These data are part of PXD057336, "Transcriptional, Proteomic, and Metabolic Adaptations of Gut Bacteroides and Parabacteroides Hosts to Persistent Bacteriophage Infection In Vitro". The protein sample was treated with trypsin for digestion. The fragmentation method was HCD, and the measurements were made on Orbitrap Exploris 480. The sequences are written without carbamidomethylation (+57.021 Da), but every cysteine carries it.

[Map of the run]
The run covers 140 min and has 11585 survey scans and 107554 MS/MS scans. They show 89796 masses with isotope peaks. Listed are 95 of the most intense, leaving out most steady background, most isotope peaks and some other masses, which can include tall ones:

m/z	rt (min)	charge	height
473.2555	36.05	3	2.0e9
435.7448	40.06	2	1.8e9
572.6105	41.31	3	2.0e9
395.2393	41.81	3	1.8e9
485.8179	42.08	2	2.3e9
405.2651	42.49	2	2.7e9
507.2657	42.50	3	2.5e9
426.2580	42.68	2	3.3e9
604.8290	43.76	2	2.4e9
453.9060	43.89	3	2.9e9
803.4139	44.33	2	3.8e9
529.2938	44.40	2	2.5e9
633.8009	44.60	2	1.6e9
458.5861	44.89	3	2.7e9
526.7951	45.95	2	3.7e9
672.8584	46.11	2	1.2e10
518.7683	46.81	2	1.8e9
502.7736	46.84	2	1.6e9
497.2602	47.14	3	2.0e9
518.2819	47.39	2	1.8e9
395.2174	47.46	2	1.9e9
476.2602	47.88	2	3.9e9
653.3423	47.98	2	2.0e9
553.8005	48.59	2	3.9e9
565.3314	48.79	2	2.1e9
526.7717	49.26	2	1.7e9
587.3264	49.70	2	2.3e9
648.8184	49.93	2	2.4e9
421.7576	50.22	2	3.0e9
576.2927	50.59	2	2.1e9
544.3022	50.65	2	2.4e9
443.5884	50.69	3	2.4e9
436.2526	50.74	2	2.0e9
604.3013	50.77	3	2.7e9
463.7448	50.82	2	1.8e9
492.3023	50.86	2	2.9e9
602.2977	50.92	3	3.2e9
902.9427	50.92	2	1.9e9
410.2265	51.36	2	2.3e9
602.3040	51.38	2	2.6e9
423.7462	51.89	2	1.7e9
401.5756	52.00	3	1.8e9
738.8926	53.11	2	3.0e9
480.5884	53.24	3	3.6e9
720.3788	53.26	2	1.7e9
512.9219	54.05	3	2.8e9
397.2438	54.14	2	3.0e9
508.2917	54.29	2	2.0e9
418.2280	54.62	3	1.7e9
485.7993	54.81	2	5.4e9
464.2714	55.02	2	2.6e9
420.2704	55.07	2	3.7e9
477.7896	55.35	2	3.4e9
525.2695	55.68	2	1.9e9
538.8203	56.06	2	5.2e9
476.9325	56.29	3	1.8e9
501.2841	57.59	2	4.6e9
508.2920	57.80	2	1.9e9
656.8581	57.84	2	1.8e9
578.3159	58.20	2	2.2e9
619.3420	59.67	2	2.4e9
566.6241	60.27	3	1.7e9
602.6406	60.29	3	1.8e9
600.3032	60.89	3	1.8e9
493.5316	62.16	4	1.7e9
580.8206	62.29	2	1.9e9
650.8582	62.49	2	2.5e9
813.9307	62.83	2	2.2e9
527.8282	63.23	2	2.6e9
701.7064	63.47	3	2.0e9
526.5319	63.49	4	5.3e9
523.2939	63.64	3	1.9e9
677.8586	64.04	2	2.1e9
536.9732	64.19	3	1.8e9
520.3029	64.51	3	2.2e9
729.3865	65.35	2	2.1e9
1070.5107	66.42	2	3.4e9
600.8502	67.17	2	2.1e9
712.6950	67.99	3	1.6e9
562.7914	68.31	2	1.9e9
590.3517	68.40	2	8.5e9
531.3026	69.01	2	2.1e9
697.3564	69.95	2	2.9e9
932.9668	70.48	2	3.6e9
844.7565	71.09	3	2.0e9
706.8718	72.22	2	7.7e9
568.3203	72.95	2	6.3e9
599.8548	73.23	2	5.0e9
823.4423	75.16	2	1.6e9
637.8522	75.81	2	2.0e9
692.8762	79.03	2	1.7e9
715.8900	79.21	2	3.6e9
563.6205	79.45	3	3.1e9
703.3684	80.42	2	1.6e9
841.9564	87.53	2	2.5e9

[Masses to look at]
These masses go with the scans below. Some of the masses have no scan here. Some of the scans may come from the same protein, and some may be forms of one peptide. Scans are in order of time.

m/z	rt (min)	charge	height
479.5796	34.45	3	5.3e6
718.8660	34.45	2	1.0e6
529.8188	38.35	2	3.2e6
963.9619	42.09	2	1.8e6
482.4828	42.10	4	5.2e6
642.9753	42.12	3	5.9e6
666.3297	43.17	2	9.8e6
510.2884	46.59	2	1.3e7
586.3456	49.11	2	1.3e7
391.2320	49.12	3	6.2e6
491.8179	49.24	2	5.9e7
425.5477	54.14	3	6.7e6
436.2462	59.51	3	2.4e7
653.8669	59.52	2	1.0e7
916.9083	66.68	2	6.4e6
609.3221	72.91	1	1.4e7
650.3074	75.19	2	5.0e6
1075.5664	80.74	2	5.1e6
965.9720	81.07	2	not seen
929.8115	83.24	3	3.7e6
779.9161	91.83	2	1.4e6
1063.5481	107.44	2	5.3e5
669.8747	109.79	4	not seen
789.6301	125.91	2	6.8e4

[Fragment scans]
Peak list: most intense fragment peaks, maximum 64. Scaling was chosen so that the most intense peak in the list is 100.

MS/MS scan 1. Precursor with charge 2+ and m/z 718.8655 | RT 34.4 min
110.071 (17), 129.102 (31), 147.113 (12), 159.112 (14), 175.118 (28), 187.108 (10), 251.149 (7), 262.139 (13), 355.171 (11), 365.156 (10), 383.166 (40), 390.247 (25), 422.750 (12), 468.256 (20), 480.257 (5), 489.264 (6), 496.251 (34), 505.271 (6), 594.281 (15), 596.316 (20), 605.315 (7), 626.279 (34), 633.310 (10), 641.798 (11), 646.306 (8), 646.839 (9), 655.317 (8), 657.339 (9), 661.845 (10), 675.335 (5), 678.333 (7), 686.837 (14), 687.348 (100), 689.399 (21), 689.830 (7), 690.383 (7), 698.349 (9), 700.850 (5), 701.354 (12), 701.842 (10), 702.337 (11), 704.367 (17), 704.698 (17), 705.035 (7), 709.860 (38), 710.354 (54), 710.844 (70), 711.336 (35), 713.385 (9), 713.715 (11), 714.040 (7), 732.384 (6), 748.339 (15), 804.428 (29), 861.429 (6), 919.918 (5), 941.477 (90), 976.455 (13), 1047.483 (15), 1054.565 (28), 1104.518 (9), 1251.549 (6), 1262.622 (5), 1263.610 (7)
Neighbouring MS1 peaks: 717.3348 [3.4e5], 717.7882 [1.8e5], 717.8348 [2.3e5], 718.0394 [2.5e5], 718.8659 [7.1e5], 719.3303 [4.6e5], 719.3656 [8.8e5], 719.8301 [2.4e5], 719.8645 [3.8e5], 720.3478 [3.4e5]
Peptide: SGTHIHDAIDSKR
Probability: 0.99
Source protein: Na(+)-translocating NADH-quinone reductase subunit B (nqrB, A0A414LKS8, Bacteroides intestinalis)
Interpreted peaks: y1 = 175.12, y3 = 390.25, y4 = 505.27, y6 = 689.40, y7 = 804.43, y8 = 941.48, y9 = 1054.57, y10++ = 596.32, y11++ = 646.84, b4 = 383.17, b5 = 496.25, b6 = 633.31, b7 = 748.34, b10 = 1047.48, b12 = 1262.62, b4-H2O = 365.16, a4 = 355.17, a5 = 468.26, a6 = 605.32, precursor-H2O++ = 709.86, precursor-NH3++ = 710.35, int(HI) = 251.15, H immonium = 110.07
Probably co-isolated: SVM(ox)QDEKDVQDK, charge 2, m/z 719.33; its peaks: y1 = 147.11, b2 = 187.11, y2 = 262.14, y4 = 489.26, y6 = 732.38, y7 = 861.43, y8 = 976.46, y9 = 1104.52, y10 = 1251.55

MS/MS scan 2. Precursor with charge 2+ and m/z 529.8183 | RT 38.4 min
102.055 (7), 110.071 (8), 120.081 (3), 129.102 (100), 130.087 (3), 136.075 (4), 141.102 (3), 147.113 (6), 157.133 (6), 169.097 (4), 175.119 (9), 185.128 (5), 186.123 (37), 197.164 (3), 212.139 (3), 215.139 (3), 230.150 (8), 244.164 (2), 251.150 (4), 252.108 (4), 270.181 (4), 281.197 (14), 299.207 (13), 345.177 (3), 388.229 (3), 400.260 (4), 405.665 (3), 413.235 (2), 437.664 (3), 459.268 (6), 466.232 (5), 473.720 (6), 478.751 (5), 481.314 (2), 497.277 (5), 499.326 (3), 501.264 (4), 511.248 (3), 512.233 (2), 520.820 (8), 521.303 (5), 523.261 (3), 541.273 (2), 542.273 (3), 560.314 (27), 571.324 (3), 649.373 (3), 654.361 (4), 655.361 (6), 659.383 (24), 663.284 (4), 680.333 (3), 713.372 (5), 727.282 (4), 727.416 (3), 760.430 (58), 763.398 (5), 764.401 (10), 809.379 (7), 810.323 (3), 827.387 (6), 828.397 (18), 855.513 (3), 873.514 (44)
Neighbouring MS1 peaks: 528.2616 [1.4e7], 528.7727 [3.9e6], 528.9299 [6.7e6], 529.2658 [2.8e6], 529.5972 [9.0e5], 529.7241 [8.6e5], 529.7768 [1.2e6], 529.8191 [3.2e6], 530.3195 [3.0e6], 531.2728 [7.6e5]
Peptide: GKLTVTAVNR
Probability: 0.75
Other possibilities: GKITVTAVNR (confidence 0.25)
Source protein: Mucoidy inhibitor MuiA family protein (BILFYP9_01953, A0A6N2U707, Bacteroides intestinalis)
Interpreted peaks under the best match: y1 = 175.12, y3 = 388.23, y4 = 459.27, y5 = 560.31, y6 = 659.38, y7 = 760.43, y8 = 873.51, b2 = 186.12, b3 = 299.21, b5 = 499.33, b2-NH3 = 169.10, b3-H2O = 281.20, b5-H2O = 481.31, precursor-NH3++ = 521.30, int(LT) = 215.14

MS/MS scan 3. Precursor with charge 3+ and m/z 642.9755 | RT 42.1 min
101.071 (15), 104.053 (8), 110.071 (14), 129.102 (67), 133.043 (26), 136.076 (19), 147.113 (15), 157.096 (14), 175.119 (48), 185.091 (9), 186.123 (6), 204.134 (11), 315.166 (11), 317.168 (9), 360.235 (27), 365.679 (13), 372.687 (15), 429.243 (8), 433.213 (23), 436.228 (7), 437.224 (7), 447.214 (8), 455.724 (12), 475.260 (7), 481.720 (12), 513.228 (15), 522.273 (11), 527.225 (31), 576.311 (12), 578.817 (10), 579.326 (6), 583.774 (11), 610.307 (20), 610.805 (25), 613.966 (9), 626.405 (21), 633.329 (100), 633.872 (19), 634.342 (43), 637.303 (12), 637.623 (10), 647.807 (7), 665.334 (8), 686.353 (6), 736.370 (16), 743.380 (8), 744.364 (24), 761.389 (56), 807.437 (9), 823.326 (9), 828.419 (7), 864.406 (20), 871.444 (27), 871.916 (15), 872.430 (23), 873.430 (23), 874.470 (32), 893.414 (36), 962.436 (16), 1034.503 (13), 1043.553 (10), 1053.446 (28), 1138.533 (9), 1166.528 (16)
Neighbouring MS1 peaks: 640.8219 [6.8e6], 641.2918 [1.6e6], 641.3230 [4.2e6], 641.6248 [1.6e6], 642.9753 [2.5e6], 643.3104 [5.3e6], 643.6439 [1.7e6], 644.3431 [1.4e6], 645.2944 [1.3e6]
Peptide: SPYREPYCLQGTDGKR
Probability: 0.99
Source protein: U32 family peptidase (DWX27_10895, A0AAQ0LP04, Bacteroides intestinalis)
Interpreted peaks: y1 = 175.12, y3 = 360.24, y4 = 475.26, y5 = 576.31, y6 = 633.33, y6++ = 317.17, y7 = 761.39, y8 = 874.47, y9 = 1034.50, y14++ = 871.92, y15+++ = 613.97, b2 = 185.09, b6++ = 365.68, b7 = 893.41, b7++ = 447.21, b8 = 1053.45, b8++ = 527.23, b9 = 1166.53, b9++ = 583.77, y7-H2O = 743.38, y7-NH3 = 744.36, y7-NH3++ = 372.69, a2 = 157.10, a9 = 1138.53, precursor-NH3+++ = 637.30, int(GK) = 186.12, Q immonium = 101.07, C(cam) immonium = 133.04, Y immonium = 136.08

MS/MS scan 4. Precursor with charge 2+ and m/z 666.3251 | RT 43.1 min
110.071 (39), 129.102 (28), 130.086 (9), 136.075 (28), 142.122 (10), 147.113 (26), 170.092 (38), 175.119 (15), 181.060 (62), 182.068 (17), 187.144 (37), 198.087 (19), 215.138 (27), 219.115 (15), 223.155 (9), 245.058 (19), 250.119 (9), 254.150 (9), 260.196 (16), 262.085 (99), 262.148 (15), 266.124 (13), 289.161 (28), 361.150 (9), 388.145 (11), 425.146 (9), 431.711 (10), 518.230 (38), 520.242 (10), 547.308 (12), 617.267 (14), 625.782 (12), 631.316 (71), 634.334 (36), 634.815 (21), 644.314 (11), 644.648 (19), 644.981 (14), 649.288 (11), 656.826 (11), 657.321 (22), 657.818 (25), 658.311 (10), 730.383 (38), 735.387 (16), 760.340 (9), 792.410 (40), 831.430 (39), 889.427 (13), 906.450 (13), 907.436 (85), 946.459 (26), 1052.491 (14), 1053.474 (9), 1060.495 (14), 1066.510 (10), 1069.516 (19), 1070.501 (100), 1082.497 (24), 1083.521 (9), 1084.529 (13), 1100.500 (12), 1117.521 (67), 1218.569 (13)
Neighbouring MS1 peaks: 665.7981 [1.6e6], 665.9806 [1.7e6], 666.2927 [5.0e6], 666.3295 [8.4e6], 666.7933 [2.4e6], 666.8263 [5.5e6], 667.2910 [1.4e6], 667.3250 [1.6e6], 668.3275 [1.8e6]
Peptide: LTGNDTVINDNR
Probability: 0.90
Source protein: Uncharacterized protein (DWX27_05090, A0AAQ0RSZ0, Bacteroides intestinalis)
Interpreted peaks: y1 = 175.12, y2 = 289.16, y4 = 518.23, y5 = 631.32, y6 = 730.38, y7 = 831.43, y8 = 946.46, y9 = 1060.50, y10 = 1117.52, y11 = 1218.57, b2 = 215.14, y10-NH3 = 1100.50, b3-H2O = 254.15, a2 = 187.14, precursor-H2O++ = 657.32, precursor-NH3++ = 657.82, int(TGND) = 388.15
Probably co-isolated: NM(ox)YNGTSGTELK, charge 2, m/z 665.80; its peaks: y1 = 147.11, y2 = 260.20, b2 = 262.09, b3 = 425.15, y5 = 547.31, y7 = 735.39, y8 = 792.41, y9 = 906.45, y10 = 1069.52

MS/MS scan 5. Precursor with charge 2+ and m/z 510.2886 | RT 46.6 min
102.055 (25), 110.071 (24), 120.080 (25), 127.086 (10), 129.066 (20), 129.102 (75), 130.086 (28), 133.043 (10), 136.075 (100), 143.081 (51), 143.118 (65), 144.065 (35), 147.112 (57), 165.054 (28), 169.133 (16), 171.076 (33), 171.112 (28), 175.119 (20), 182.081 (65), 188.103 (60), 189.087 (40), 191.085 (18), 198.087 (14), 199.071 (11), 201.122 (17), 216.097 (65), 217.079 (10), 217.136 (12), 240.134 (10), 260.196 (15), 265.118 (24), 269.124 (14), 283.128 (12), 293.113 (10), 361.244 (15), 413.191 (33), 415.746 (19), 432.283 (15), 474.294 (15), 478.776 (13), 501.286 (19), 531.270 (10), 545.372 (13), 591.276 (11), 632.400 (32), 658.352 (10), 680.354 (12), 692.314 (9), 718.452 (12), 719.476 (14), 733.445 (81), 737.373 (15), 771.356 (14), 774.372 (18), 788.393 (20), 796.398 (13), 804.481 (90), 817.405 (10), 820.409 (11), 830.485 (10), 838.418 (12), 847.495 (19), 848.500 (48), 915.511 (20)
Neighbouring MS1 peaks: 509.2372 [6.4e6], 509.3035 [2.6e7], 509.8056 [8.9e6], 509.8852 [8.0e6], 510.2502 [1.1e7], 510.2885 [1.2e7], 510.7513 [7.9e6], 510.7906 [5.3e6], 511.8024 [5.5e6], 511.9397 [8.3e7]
Peptide: NTATSLATIK
Probability: 0.99
Source protein: Mucoidy inhibitor MuiA family protein (BILFYP9_01953, A0A6N2U707, Bacteroides intestinalis)
Interpreted peaks: y1 = 147.11, y2 = 260.20, y3 = 361.24, y4 = 432.28, y5 = 545.37, y6 = 632.40, y7 = 733.45, y8 = 804.48, b2 = 216.10, y1-H2O = 129.10, y1-NH3 = 130.09, b2-H2O = 198.09, b2-NH3 = 199.07, b3-H2O = 269.12, a2 = 188.10, precursor-H2O++ = 501.29

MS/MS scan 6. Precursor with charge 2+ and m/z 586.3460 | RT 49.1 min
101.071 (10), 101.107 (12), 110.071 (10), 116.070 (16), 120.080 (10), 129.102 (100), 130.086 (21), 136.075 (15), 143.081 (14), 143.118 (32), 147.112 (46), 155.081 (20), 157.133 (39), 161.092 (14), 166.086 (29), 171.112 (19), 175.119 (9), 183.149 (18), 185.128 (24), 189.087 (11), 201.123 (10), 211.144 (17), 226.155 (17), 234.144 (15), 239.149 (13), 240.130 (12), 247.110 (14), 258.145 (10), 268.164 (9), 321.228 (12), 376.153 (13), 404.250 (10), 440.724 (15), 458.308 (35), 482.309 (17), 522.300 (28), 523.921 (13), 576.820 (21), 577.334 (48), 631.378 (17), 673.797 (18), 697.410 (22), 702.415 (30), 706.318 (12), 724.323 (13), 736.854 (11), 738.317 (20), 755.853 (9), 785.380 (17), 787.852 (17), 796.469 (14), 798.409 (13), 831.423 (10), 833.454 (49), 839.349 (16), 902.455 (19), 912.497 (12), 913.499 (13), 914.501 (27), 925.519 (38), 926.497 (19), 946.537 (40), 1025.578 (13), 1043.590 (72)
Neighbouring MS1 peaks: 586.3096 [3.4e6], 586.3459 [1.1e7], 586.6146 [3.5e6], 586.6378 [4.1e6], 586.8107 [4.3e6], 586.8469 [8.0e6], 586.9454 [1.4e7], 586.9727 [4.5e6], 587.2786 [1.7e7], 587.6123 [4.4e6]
Peptide: KPLMAGAVSGLK
Probability: 0.99
Source protein: Mucoidy inhibitor MuiA family protein (BILFYP9_01953, A0A6N2U707, Bacteroides intestinalis)
Interpreted peaks: y1 = 147.11, y4 = 404.25, y7 = 631.38, y8 = 702.42, y9 = 833.45, y10 = 946.54, y11 = 1043.59, y11++ = 522.30, b2 = 226.16, b10 = 912.50, b11 = 1025.58, y1-H2O = 129.10, y1-NH3 = 130.09, b3-H2O = 321.23, a1 = 101.11, int(AVS) = 258.15, b10 M+1 = 913.50

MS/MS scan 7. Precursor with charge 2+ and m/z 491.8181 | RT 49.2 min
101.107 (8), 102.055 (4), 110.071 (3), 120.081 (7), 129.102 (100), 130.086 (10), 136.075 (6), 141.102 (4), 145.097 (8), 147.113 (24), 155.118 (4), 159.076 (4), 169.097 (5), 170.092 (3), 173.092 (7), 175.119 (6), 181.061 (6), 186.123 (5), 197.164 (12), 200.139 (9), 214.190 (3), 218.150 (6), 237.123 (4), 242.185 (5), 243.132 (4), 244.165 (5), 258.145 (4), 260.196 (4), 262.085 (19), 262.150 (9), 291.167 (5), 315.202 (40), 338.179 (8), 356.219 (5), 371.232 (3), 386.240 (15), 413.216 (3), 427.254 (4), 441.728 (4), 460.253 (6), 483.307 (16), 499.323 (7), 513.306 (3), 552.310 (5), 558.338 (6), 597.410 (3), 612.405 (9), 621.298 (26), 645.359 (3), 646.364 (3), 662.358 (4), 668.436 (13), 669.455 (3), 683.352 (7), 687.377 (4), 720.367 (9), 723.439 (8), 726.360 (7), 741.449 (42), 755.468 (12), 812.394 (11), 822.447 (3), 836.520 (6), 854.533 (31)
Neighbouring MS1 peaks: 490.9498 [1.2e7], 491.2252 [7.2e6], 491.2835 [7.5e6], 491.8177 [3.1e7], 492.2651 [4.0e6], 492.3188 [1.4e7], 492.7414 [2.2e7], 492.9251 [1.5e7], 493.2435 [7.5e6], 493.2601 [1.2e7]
Peptide: KIELLAPAK
Probability: 0.99
Source protein: U32 family peptidase (DWX27_10895, A0AAQ0LP04, Bacteroides intestinalis)
Interpreted peaks: y1 = 147.11, y2 = 218.15, y3 = 315.20, y4 = 386.24, y5 = 499.32, y6 = 612.41, y7 = 741.45, y8 = 854.53, b2 = 242.19, b3 = 371.23, b6 = 668.44, b8 = 836.52, y1-H2O = 129.10, y1-NH3 = 130.09, y2-H2O = 200.14, y7-H2O = 723.44, a1 = 101.11, a2 = 214.19, precursor-NH3++ = 483.31, int(IEL) = 356.22, int(ELLA) = 427.25, E immonium = 102.06

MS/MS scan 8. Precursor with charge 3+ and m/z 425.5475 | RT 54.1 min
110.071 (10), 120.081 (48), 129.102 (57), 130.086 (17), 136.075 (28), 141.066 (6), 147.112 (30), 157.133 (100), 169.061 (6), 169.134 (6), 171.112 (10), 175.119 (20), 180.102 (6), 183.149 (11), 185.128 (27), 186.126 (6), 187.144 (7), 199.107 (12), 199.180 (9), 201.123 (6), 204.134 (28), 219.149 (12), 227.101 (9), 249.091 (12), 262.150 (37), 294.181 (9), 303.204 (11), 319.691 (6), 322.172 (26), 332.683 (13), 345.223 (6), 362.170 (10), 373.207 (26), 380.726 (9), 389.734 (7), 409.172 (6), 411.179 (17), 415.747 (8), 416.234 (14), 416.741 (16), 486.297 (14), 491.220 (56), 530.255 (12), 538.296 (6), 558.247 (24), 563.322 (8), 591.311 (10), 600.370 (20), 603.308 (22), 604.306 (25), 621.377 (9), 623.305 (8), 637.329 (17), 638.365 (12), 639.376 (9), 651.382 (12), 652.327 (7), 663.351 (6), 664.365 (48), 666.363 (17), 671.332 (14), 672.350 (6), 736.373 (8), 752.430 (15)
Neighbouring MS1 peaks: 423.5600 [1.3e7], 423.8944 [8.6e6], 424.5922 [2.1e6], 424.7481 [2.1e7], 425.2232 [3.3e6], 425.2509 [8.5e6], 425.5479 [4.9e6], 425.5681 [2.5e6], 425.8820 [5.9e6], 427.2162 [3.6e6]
Peptide: LCHFILGGDSR
Probability: 0.99
Source protein: Uncharacterized protein (DWX27_05090, A0AAQ0RSZ0, Bacteroides intestinalis)
Interpreted peaks: y1 = 175.12, y2 = 262.15, y5 = 491.22, y6 = 604.31, b3 = 411.18, b4 = 558.25, b5 = 671.33, a4 = 530.26, H immonium = 110.07, F immonium = 120.08

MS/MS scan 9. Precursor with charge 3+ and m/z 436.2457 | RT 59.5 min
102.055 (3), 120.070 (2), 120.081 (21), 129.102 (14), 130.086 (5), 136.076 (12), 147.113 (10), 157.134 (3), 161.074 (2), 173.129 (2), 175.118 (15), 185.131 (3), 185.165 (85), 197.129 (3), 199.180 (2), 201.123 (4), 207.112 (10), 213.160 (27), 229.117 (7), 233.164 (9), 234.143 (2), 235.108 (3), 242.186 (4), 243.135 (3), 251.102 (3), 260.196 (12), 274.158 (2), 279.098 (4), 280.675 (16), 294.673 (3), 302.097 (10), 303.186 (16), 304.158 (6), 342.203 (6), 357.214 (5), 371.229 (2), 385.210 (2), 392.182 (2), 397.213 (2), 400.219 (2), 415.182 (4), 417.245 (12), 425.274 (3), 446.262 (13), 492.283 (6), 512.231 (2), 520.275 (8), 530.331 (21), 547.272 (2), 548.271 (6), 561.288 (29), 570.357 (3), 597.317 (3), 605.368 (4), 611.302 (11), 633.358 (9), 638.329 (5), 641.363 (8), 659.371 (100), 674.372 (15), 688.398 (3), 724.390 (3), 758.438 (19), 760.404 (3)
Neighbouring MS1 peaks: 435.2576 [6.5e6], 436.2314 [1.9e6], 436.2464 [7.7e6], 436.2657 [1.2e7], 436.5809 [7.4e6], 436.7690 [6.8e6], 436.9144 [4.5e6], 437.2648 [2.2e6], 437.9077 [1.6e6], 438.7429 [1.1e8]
Peptide: IKDYILDGEIK
Probability: 0.99
Source protein: MotA/TolQ/ExbB proton channel family protein (DWW10_24825, A0A3E4KYJ1, Bacteroides intestinalis)
Interpreted peaks: y1 = 147.11, y2 = 260.20, y4 = 446.26, y5 = 561.29, y6 = 674.37, y10++ = 597.32, b2 = 242.19, b3 = 357.21, b4 = 520.28, b5 = 633.36, y1-H2O = 129.10, y1-NH3 = 130.09, y3-H2O = 371.23, a4 = 492.28, a5 = 605.37, E immonium = 102.06, Y immonium = 136.08
Probably co-isolated: LVEIIER, charge 2, m/z 436.27; its peaks: y1 = 175.12, b2 = 213.16, b3 = 342.20, y3 = 417.25, y4 = 530.33, y5 = 659.37, y6 = 758.44

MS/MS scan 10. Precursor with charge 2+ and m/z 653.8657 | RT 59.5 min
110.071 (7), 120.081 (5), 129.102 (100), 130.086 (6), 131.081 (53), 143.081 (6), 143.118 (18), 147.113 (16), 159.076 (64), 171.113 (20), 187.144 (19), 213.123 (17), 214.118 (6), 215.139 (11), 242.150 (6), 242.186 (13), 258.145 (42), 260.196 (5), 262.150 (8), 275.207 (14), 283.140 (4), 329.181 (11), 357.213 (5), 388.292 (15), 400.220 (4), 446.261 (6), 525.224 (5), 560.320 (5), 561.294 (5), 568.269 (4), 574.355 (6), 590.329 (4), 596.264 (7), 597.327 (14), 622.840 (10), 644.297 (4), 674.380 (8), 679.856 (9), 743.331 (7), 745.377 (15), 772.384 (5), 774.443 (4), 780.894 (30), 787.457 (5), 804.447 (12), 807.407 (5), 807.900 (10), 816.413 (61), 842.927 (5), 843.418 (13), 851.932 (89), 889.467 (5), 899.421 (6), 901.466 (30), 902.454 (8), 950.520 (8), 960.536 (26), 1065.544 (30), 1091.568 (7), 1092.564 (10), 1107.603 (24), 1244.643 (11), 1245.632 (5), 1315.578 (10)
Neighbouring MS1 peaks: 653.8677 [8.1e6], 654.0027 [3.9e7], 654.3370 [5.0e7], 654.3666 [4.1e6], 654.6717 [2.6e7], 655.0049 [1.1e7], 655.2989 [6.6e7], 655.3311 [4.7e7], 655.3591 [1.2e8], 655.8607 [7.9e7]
The same neutral mass as scan 9, in a different charge state and at about the same time. The peaks in common include scan 9's b2, b3, y1, y2, y4, y5, y6 and y10++.
Peptide: IKDYILDGEIK
Probability: 0.99
Source protein: MotA/TolQ/ExbB proton channel family protein (DWW10_24825, A0A3E4KYJ1, Bacteroides intestinalis)
Interpreted peaks: y1 = 147.11, y2 = 260.20, y4 = 446.26, y5 = 561.29, y6 = 674.38, y7 = 787.46, y8 = 950.52, y9 = 1065.54, y10++ = 597.33, b2 = 242.19, b3 = 357.21, y1-H2O = 129.10, y1-NH3 = 130.09, y6-NH3++ = 329.18, b8-NH3 = 901.47
Probably co-isolated: SAVAAAMNHFGVTEADLKK, charge 3, m/z 654.00; its peaks: b2 = 159.08, b3 = 258.15, y2 = 275.21, y3 = 388.29, b5 = 400.22, y5 = 574.36, y7 = 804.45, y9 = 960.54, y10 = 1107.60

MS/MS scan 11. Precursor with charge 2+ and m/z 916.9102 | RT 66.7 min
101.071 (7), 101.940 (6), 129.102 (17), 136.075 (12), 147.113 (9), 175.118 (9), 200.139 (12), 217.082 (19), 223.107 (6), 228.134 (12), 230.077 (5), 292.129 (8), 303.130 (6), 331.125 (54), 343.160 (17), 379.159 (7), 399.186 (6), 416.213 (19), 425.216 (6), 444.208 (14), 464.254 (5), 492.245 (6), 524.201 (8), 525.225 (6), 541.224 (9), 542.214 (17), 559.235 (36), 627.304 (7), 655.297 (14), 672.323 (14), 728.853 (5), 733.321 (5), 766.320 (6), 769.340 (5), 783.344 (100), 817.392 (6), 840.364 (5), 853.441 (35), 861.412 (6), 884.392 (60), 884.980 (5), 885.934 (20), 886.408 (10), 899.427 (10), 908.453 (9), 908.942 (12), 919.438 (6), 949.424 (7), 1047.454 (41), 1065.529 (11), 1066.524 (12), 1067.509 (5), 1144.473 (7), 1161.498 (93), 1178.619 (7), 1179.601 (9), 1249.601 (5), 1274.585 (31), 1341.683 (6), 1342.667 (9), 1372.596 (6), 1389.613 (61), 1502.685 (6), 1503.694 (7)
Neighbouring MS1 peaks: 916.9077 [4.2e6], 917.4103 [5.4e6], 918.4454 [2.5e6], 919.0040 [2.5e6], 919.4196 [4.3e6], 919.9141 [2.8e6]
Peptide: TDNIDINYTPCTSYR
Probability: 0.99
Source protein: Uncharacterized protein (DWX27_05090, A0AAQ0RSZ0, Bacteroides intestinalis)
Interpreted peaks: y1 = 175.12, y3 = 425.22, y6 = 783.34, y7 = 884.39, y8 = 1047.45, y9 = 1161.50, y10 = 1274.59, y11 = 1389.61, y12 = 1502.69, b2 = 217.08, b3 = 331.13, b4 = 444.21, b5 = 559.24, b6 = 672.32, b8 = 949.42, y6-NH3 = 766.32, y9-NH3 = 1144.47, b5-H2O = 541.22, b5-NH3 = 542.21, b6-NH3 = 655.30, b7-NH3 = 769.34, a3 = 303.13, a4 = 416.21, int(NI-CO) = 200.14, int(NI) = 228.13, int(DN) = 230.08, int(DNI) = 343.16, int(NYT) = 379.16, int(INYT) = 492.25, Y immonium = 136.08, y12 M+1 = 1503.69

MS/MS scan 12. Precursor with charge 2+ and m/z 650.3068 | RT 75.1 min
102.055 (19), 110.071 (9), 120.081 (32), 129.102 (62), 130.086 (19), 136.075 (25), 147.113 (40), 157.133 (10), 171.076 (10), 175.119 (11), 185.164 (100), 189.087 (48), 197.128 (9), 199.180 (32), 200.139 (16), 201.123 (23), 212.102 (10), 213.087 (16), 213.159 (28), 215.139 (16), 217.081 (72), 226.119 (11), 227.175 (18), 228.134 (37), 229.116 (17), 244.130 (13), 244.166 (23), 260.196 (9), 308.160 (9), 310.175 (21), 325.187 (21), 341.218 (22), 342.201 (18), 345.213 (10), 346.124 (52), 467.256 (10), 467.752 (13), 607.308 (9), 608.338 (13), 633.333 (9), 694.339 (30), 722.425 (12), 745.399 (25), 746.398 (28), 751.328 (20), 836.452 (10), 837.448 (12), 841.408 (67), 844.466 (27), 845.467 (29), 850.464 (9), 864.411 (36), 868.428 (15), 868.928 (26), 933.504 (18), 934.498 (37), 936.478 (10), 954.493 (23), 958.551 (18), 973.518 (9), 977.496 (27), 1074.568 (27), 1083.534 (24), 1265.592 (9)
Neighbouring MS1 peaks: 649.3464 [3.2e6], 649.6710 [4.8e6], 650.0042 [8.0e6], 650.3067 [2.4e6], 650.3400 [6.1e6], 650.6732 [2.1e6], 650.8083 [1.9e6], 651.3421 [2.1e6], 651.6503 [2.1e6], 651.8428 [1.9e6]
Peptide: SEEIFSFDTPK
Probability: 0.99
Source protein: U32 family peptidase (DWX27_10895, A0AAQ0LP04, Bacteroides intestinalis)
Interpreted peaks: y1 = 147.11, y2 = 244.17, y3 = 345.21, y5 = 607.31, y6 = 694.34, y7 = 841.41, y8 = 954.49, y9 = 1083.53, b2 = 217.08, b3 = 346.12, y1-H2O = 129.10, y1-NH3 = 130.09, y8-H2O = 936.48, a2 = 189.09, E immonium = 102.06, F immonium = 120.08

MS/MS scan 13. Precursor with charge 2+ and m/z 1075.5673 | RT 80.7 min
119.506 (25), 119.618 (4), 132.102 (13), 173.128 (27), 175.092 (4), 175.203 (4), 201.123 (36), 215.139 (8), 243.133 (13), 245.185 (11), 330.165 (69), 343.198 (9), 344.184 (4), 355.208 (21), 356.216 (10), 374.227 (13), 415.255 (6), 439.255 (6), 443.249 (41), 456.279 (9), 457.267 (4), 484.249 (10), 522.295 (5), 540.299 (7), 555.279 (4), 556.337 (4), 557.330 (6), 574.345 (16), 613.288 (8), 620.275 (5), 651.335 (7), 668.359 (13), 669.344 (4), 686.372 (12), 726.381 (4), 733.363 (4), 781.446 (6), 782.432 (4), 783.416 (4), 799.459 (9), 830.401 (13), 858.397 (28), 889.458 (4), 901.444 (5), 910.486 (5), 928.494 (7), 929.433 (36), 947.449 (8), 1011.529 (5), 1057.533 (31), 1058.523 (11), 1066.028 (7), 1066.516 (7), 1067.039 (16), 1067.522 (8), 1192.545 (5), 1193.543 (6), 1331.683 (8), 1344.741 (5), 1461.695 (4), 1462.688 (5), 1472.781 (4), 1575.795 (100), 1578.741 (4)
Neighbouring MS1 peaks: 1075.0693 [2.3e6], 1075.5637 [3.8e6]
Peptide: unknown

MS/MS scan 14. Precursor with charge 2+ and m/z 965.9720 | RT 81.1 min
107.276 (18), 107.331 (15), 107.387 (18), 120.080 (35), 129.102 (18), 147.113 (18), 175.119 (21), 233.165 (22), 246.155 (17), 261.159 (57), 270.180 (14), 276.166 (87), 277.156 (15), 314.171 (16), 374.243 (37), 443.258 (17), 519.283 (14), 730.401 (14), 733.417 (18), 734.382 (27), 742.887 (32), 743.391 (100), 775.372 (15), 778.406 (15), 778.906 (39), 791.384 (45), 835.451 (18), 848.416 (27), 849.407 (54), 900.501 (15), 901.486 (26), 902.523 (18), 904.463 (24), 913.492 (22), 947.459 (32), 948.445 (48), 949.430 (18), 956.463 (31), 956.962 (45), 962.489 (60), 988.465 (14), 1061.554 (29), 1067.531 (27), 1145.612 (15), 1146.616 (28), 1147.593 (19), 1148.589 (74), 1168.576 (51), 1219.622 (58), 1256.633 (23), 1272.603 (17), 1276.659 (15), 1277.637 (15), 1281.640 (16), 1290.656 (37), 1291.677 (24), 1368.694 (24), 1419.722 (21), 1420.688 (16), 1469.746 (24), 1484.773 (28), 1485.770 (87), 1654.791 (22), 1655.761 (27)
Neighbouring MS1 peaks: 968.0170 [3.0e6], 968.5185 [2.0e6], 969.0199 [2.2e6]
Peptide: TTTSATSLTYLGNVMNTR
Probability: 0.90
Source protein: U32 family peptidase (DWX27_10895, A0AAQ0LP04, Bacteroides intestinalis)
Interpreted peaks: y1 = 175.12, y2 = 276.17, y7 = 791.38, y8 = 904.46, y9 = 1067.53, y10 = 1168.58, y12 = 1368.69, y13 = 1469.75
Probably co-isolated: FSFEEAASVLSQDKDTR, charge 2, m/z 965.46; its peaks: y7 = 849.41, y8 = 962.49, y9 = 1061.55, y10 = 1148.59, y11 = 1219.62, y12 = 1290.66

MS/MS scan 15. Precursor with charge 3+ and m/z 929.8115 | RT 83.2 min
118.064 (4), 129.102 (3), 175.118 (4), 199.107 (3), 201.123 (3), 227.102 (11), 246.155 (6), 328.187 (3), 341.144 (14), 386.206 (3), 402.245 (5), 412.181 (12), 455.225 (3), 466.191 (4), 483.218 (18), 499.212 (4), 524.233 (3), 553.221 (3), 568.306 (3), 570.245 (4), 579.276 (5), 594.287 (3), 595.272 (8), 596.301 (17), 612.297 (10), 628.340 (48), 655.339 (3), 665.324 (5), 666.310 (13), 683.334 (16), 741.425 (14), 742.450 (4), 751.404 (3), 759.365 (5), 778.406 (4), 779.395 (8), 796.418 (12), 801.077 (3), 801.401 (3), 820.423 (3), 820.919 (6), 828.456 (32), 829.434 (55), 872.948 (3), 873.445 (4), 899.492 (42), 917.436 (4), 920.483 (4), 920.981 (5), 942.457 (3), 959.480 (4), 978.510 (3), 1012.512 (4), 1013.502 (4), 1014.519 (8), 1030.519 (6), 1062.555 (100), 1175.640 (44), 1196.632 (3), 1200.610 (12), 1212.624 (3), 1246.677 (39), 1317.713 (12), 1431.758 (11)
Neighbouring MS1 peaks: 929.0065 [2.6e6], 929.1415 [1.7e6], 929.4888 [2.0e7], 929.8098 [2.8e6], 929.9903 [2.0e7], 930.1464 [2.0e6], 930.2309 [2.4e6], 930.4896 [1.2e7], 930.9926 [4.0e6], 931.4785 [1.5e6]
Peptide: LGNTPFEAGILADNRSPETNSAIEIR with an M+2 precursor
Probability: 0.60
Other possibilities: anything else (confidence 0.40)
Source protein: U32 family peptidase (DWX27_10895, A0AAQ0LP04, Bacteroides intestinalis), if the peptide is right
Interpreted peaks: y1 = 175.12, y14++ = 801.40, y18++ = 978.51, y22++ = 1200.61, b4 = 386.21, b7 = 759.37, y9-H2O = 1014.52

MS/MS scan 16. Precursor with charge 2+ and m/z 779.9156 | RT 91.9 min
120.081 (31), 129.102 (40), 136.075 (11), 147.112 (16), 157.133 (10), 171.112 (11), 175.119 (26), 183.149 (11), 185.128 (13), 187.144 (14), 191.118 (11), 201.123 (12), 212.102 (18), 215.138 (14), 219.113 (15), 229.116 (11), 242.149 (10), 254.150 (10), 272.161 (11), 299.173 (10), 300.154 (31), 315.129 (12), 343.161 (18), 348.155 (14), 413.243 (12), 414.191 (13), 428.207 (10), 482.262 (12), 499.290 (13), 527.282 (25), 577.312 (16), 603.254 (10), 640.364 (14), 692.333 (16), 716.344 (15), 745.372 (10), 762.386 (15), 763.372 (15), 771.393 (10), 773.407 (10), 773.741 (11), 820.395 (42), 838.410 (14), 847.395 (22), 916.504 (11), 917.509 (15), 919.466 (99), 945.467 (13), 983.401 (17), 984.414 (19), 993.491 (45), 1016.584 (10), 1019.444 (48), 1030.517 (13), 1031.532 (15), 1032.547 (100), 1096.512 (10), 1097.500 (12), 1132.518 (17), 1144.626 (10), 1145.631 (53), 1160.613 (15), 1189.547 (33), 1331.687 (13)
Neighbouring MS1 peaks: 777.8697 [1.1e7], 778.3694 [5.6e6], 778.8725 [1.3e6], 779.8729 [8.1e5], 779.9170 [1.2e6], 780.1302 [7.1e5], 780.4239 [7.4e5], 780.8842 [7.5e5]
Peptide: AGVDALIVQDMGITR
Probability: 0.99
Source protein: U32 family peptidase (DWX27_10895, A0AAQ0LP04, Bacteroides intestinalis)
Interpreted peaks: y1 = 175.12, y5 = 577.31, y6 = 692.33, y7 = 820.40, y8 = 919.47, y9 = 1032.55, y10 = 1145.63, y12 = 1331.69, b4 = 343.16, b5 = 414.19, b6 = 527.28, b7 = 640.36, precursor-NH3++ = 771.39, int(GIT-H2O) = 254.15, int(GIT) = 272.16, int(DAL) = 300.15

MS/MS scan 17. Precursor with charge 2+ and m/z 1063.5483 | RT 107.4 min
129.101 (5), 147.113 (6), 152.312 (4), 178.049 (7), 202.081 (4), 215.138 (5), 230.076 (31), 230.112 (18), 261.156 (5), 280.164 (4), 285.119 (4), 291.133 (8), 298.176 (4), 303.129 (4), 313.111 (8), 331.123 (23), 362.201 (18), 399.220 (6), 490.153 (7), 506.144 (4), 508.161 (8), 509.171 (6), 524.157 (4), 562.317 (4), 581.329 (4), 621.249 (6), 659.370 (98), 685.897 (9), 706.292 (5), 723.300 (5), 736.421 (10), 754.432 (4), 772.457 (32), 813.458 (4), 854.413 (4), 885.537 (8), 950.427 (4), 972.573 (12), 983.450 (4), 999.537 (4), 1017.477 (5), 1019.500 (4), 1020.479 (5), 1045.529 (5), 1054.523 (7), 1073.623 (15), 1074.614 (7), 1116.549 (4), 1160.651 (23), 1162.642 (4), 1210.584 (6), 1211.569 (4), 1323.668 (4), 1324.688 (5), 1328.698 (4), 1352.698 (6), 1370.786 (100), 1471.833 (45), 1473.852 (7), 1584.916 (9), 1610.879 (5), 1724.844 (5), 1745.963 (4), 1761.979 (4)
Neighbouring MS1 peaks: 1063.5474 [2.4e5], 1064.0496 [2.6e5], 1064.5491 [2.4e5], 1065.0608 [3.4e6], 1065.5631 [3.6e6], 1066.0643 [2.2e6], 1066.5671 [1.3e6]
Peptide: no confident match

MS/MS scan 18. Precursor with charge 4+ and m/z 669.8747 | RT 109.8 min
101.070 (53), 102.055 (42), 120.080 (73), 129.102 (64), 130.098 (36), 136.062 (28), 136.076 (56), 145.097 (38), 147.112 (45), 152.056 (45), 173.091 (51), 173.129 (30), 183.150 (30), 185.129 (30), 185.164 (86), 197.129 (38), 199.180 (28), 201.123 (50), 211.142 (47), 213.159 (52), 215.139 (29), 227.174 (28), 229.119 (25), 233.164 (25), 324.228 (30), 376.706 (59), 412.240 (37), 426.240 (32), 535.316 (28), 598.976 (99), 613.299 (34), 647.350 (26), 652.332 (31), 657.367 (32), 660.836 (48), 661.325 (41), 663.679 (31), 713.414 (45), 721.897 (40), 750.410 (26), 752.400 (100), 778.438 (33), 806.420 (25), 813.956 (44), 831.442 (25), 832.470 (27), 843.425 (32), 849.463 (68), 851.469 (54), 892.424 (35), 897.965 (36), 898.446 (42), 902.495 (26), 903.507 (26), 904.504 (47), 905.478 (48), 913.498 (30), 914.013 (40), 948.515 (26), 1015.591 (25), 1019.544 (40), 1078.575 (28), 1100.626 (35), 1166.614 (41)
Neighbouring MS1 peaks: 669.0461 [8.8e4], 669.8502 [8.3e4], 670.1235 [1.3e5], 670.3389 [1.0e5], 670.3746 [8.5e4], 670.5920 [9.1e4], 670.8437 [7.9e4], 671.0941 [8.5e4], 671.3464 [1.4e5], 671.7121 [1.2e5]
Peptide: LGRPVNDVQAAIENVGNIEVAKLEK
Probability: 0.90
Source protein: MotA/TolQ/ExbB proton channel family protein (DWW10_24825, A0A3E4KYJ1, Bacteroides intestinalis)
Interpreted peaks: y1 = 147.11, y10 = 1100.63, y12++ = 657.37, y13++ = 721.90, y14++ = 778.44, y15++ = 813.96, y16++ = 849.46, y17++ = 913.50, b7 = 752.40, b7++ = 376.71, b8 = 851.47, b8++ = 426.24, y1-H2O = 129.10, y17-H2O++ = 904.50, y22-H2O++ = 1166.61, Q immonium = 101.07, E immonium = 102.06

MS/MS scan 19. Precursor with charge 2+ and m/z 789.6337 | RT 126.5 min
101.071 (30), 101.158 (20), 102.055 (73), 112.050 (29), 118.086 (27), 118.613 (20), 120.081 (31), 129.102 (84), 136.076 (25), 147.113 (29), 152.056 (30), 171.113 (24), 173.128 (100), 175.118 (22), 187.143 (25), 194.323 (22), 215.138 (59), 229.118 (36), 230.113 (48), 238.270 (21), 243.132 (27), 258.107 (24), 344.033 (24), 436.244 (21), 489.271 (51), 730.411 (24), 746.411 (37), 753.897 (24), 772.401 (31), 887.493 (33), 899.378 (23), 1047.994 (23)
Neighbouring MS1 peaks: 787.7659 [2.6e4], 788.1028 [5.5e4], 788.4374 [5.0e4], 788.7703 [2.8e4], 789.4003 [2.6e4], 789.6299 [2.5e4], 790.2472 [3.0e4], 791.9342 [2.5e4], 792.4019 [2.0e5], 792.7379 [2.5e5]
Peptide: unidentified

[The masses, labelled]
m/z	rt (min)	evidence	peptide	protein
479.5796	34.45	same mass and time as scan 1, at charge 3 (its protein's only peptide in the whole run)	SGTHIHDAIDSKR	nqrB (rests on one peptide)
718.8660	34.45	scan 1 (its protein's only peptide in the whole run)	SGTHIHDAIDSKR	nqrB (rests on one peptide)
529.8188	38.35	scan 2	GKLTVTAVNR (I or L uncertain)	Mucoidy inhibitor MuiA family protein (A0A6N2U707)
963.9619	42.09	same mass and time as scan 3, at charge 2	SPYREPYCLQGTDGKR	U32 family peptidase (A0AAQ0LP04)
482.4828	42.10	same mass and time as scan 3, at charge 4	SPYREPYCLQGTDGKR	U32 family peptidase (A0AAQ0LP04)
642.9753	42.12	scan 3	SPYREPYCLQGTDGKR	U32 family peptidase (A0AAQ0LP04)
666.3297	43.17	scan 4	LTGNDTVINDNR	Uncharacterized protein (A0AAQ0RSZ0)
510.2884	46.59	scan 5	NTATSLATIK	Mucoidy inhibitor MuiA family protein (A0A6N2U707)
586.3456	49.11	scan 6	KPLMAGAVSGLK	Mucoidy inhibitor MuiA family protein (A0A6N2U707)
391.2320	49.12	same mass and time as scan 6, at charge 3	KPLMAGAVSGLK	Mucoidy inhibitor MuiA family protein (A0A6N2U707)
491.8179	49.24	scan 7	KIELLAPAK	U32 family peptidase (A0AAQ0LP04)
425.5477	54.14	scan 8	LCHFILGGDSR	Uncharacterized protein (A0AAQ0RSZ0)
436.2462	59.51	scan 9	IKDYILDGEIK	MotA/TolQ/ExbB proton channel family protein (A0A3E4KYJ1)
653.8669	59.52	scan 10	IKDYILDGEIK	MotA/TolQ/ExbB proton channel family protein (A0A3E4KYJ1)
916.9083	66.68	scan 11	TDNIDINYTPCTSYR	Uncharacterized protein (A0AAQ0RSZ0)
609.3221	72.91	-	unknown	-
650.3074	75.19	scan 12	SEEIFSFDTPK	U32 family peptidase (A0AAQ0LP04)
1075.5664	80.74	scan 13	unknown	-
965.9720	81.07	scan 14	TTTSATSLTYLGNVMNTR	U32 family peptidase (A0AAQ0LP04)
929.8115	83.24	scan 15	LGNTPFEAGILADNRSPETNSAIEIR with an M+2 precursor (uncertain)	U32 family peptidase (A0AAQ0LP04), if the peptide is right
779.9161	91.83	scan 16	AGVDALIVQDMGITR	U32 family peptidase (A0AAQ0LP04)
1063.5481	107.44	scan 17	unknown	-
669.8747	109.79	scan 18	LGRPVNDVQAAIENVGNIEVAKLEK	MotA/TolQ/ExbB proton channel family protein (A0A3E4KYJ1)
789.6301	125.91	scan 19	unknown	-

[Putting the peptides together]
- Scans 2, 5 and 6: 3 peptides of Mucoidy inhibitor MuiA family protein (BILFYP9_01953, A0A6N2U707, Bacteroides intestinalis). These scans cover residues 77-86, 141-150 and 390-401 of its 627 residues.
- Scans 3, 7, 12, 14 and 16: 5 peptides of U32 family peptidase (DWX27_10895, A0AAQ0LP04, Bacteroides intestinalis). These scans cover residues 6-14, 90-104, 305-315, 534-551 and 600-615 of its 632 residues. Scan 15 may belong here too.
- Scans 4, 8 and 11: 3 peptides of Uncharacterized protein (DWX27_05090, A0AAQ0RSZ0, Bacteroides intestinalis). These scans cover residues 57-68, 203-213 and 560-574 of its 618 residues.
- Scans 9, 10 and 18: 2 peptides of MotA/TolQ/ExbB proton channel family protein (DWW10_24825, A0A3E4KYJ1, Bacteroides intestinalis). These scans cover residues 82-92 and 116-140 of its 238 residues.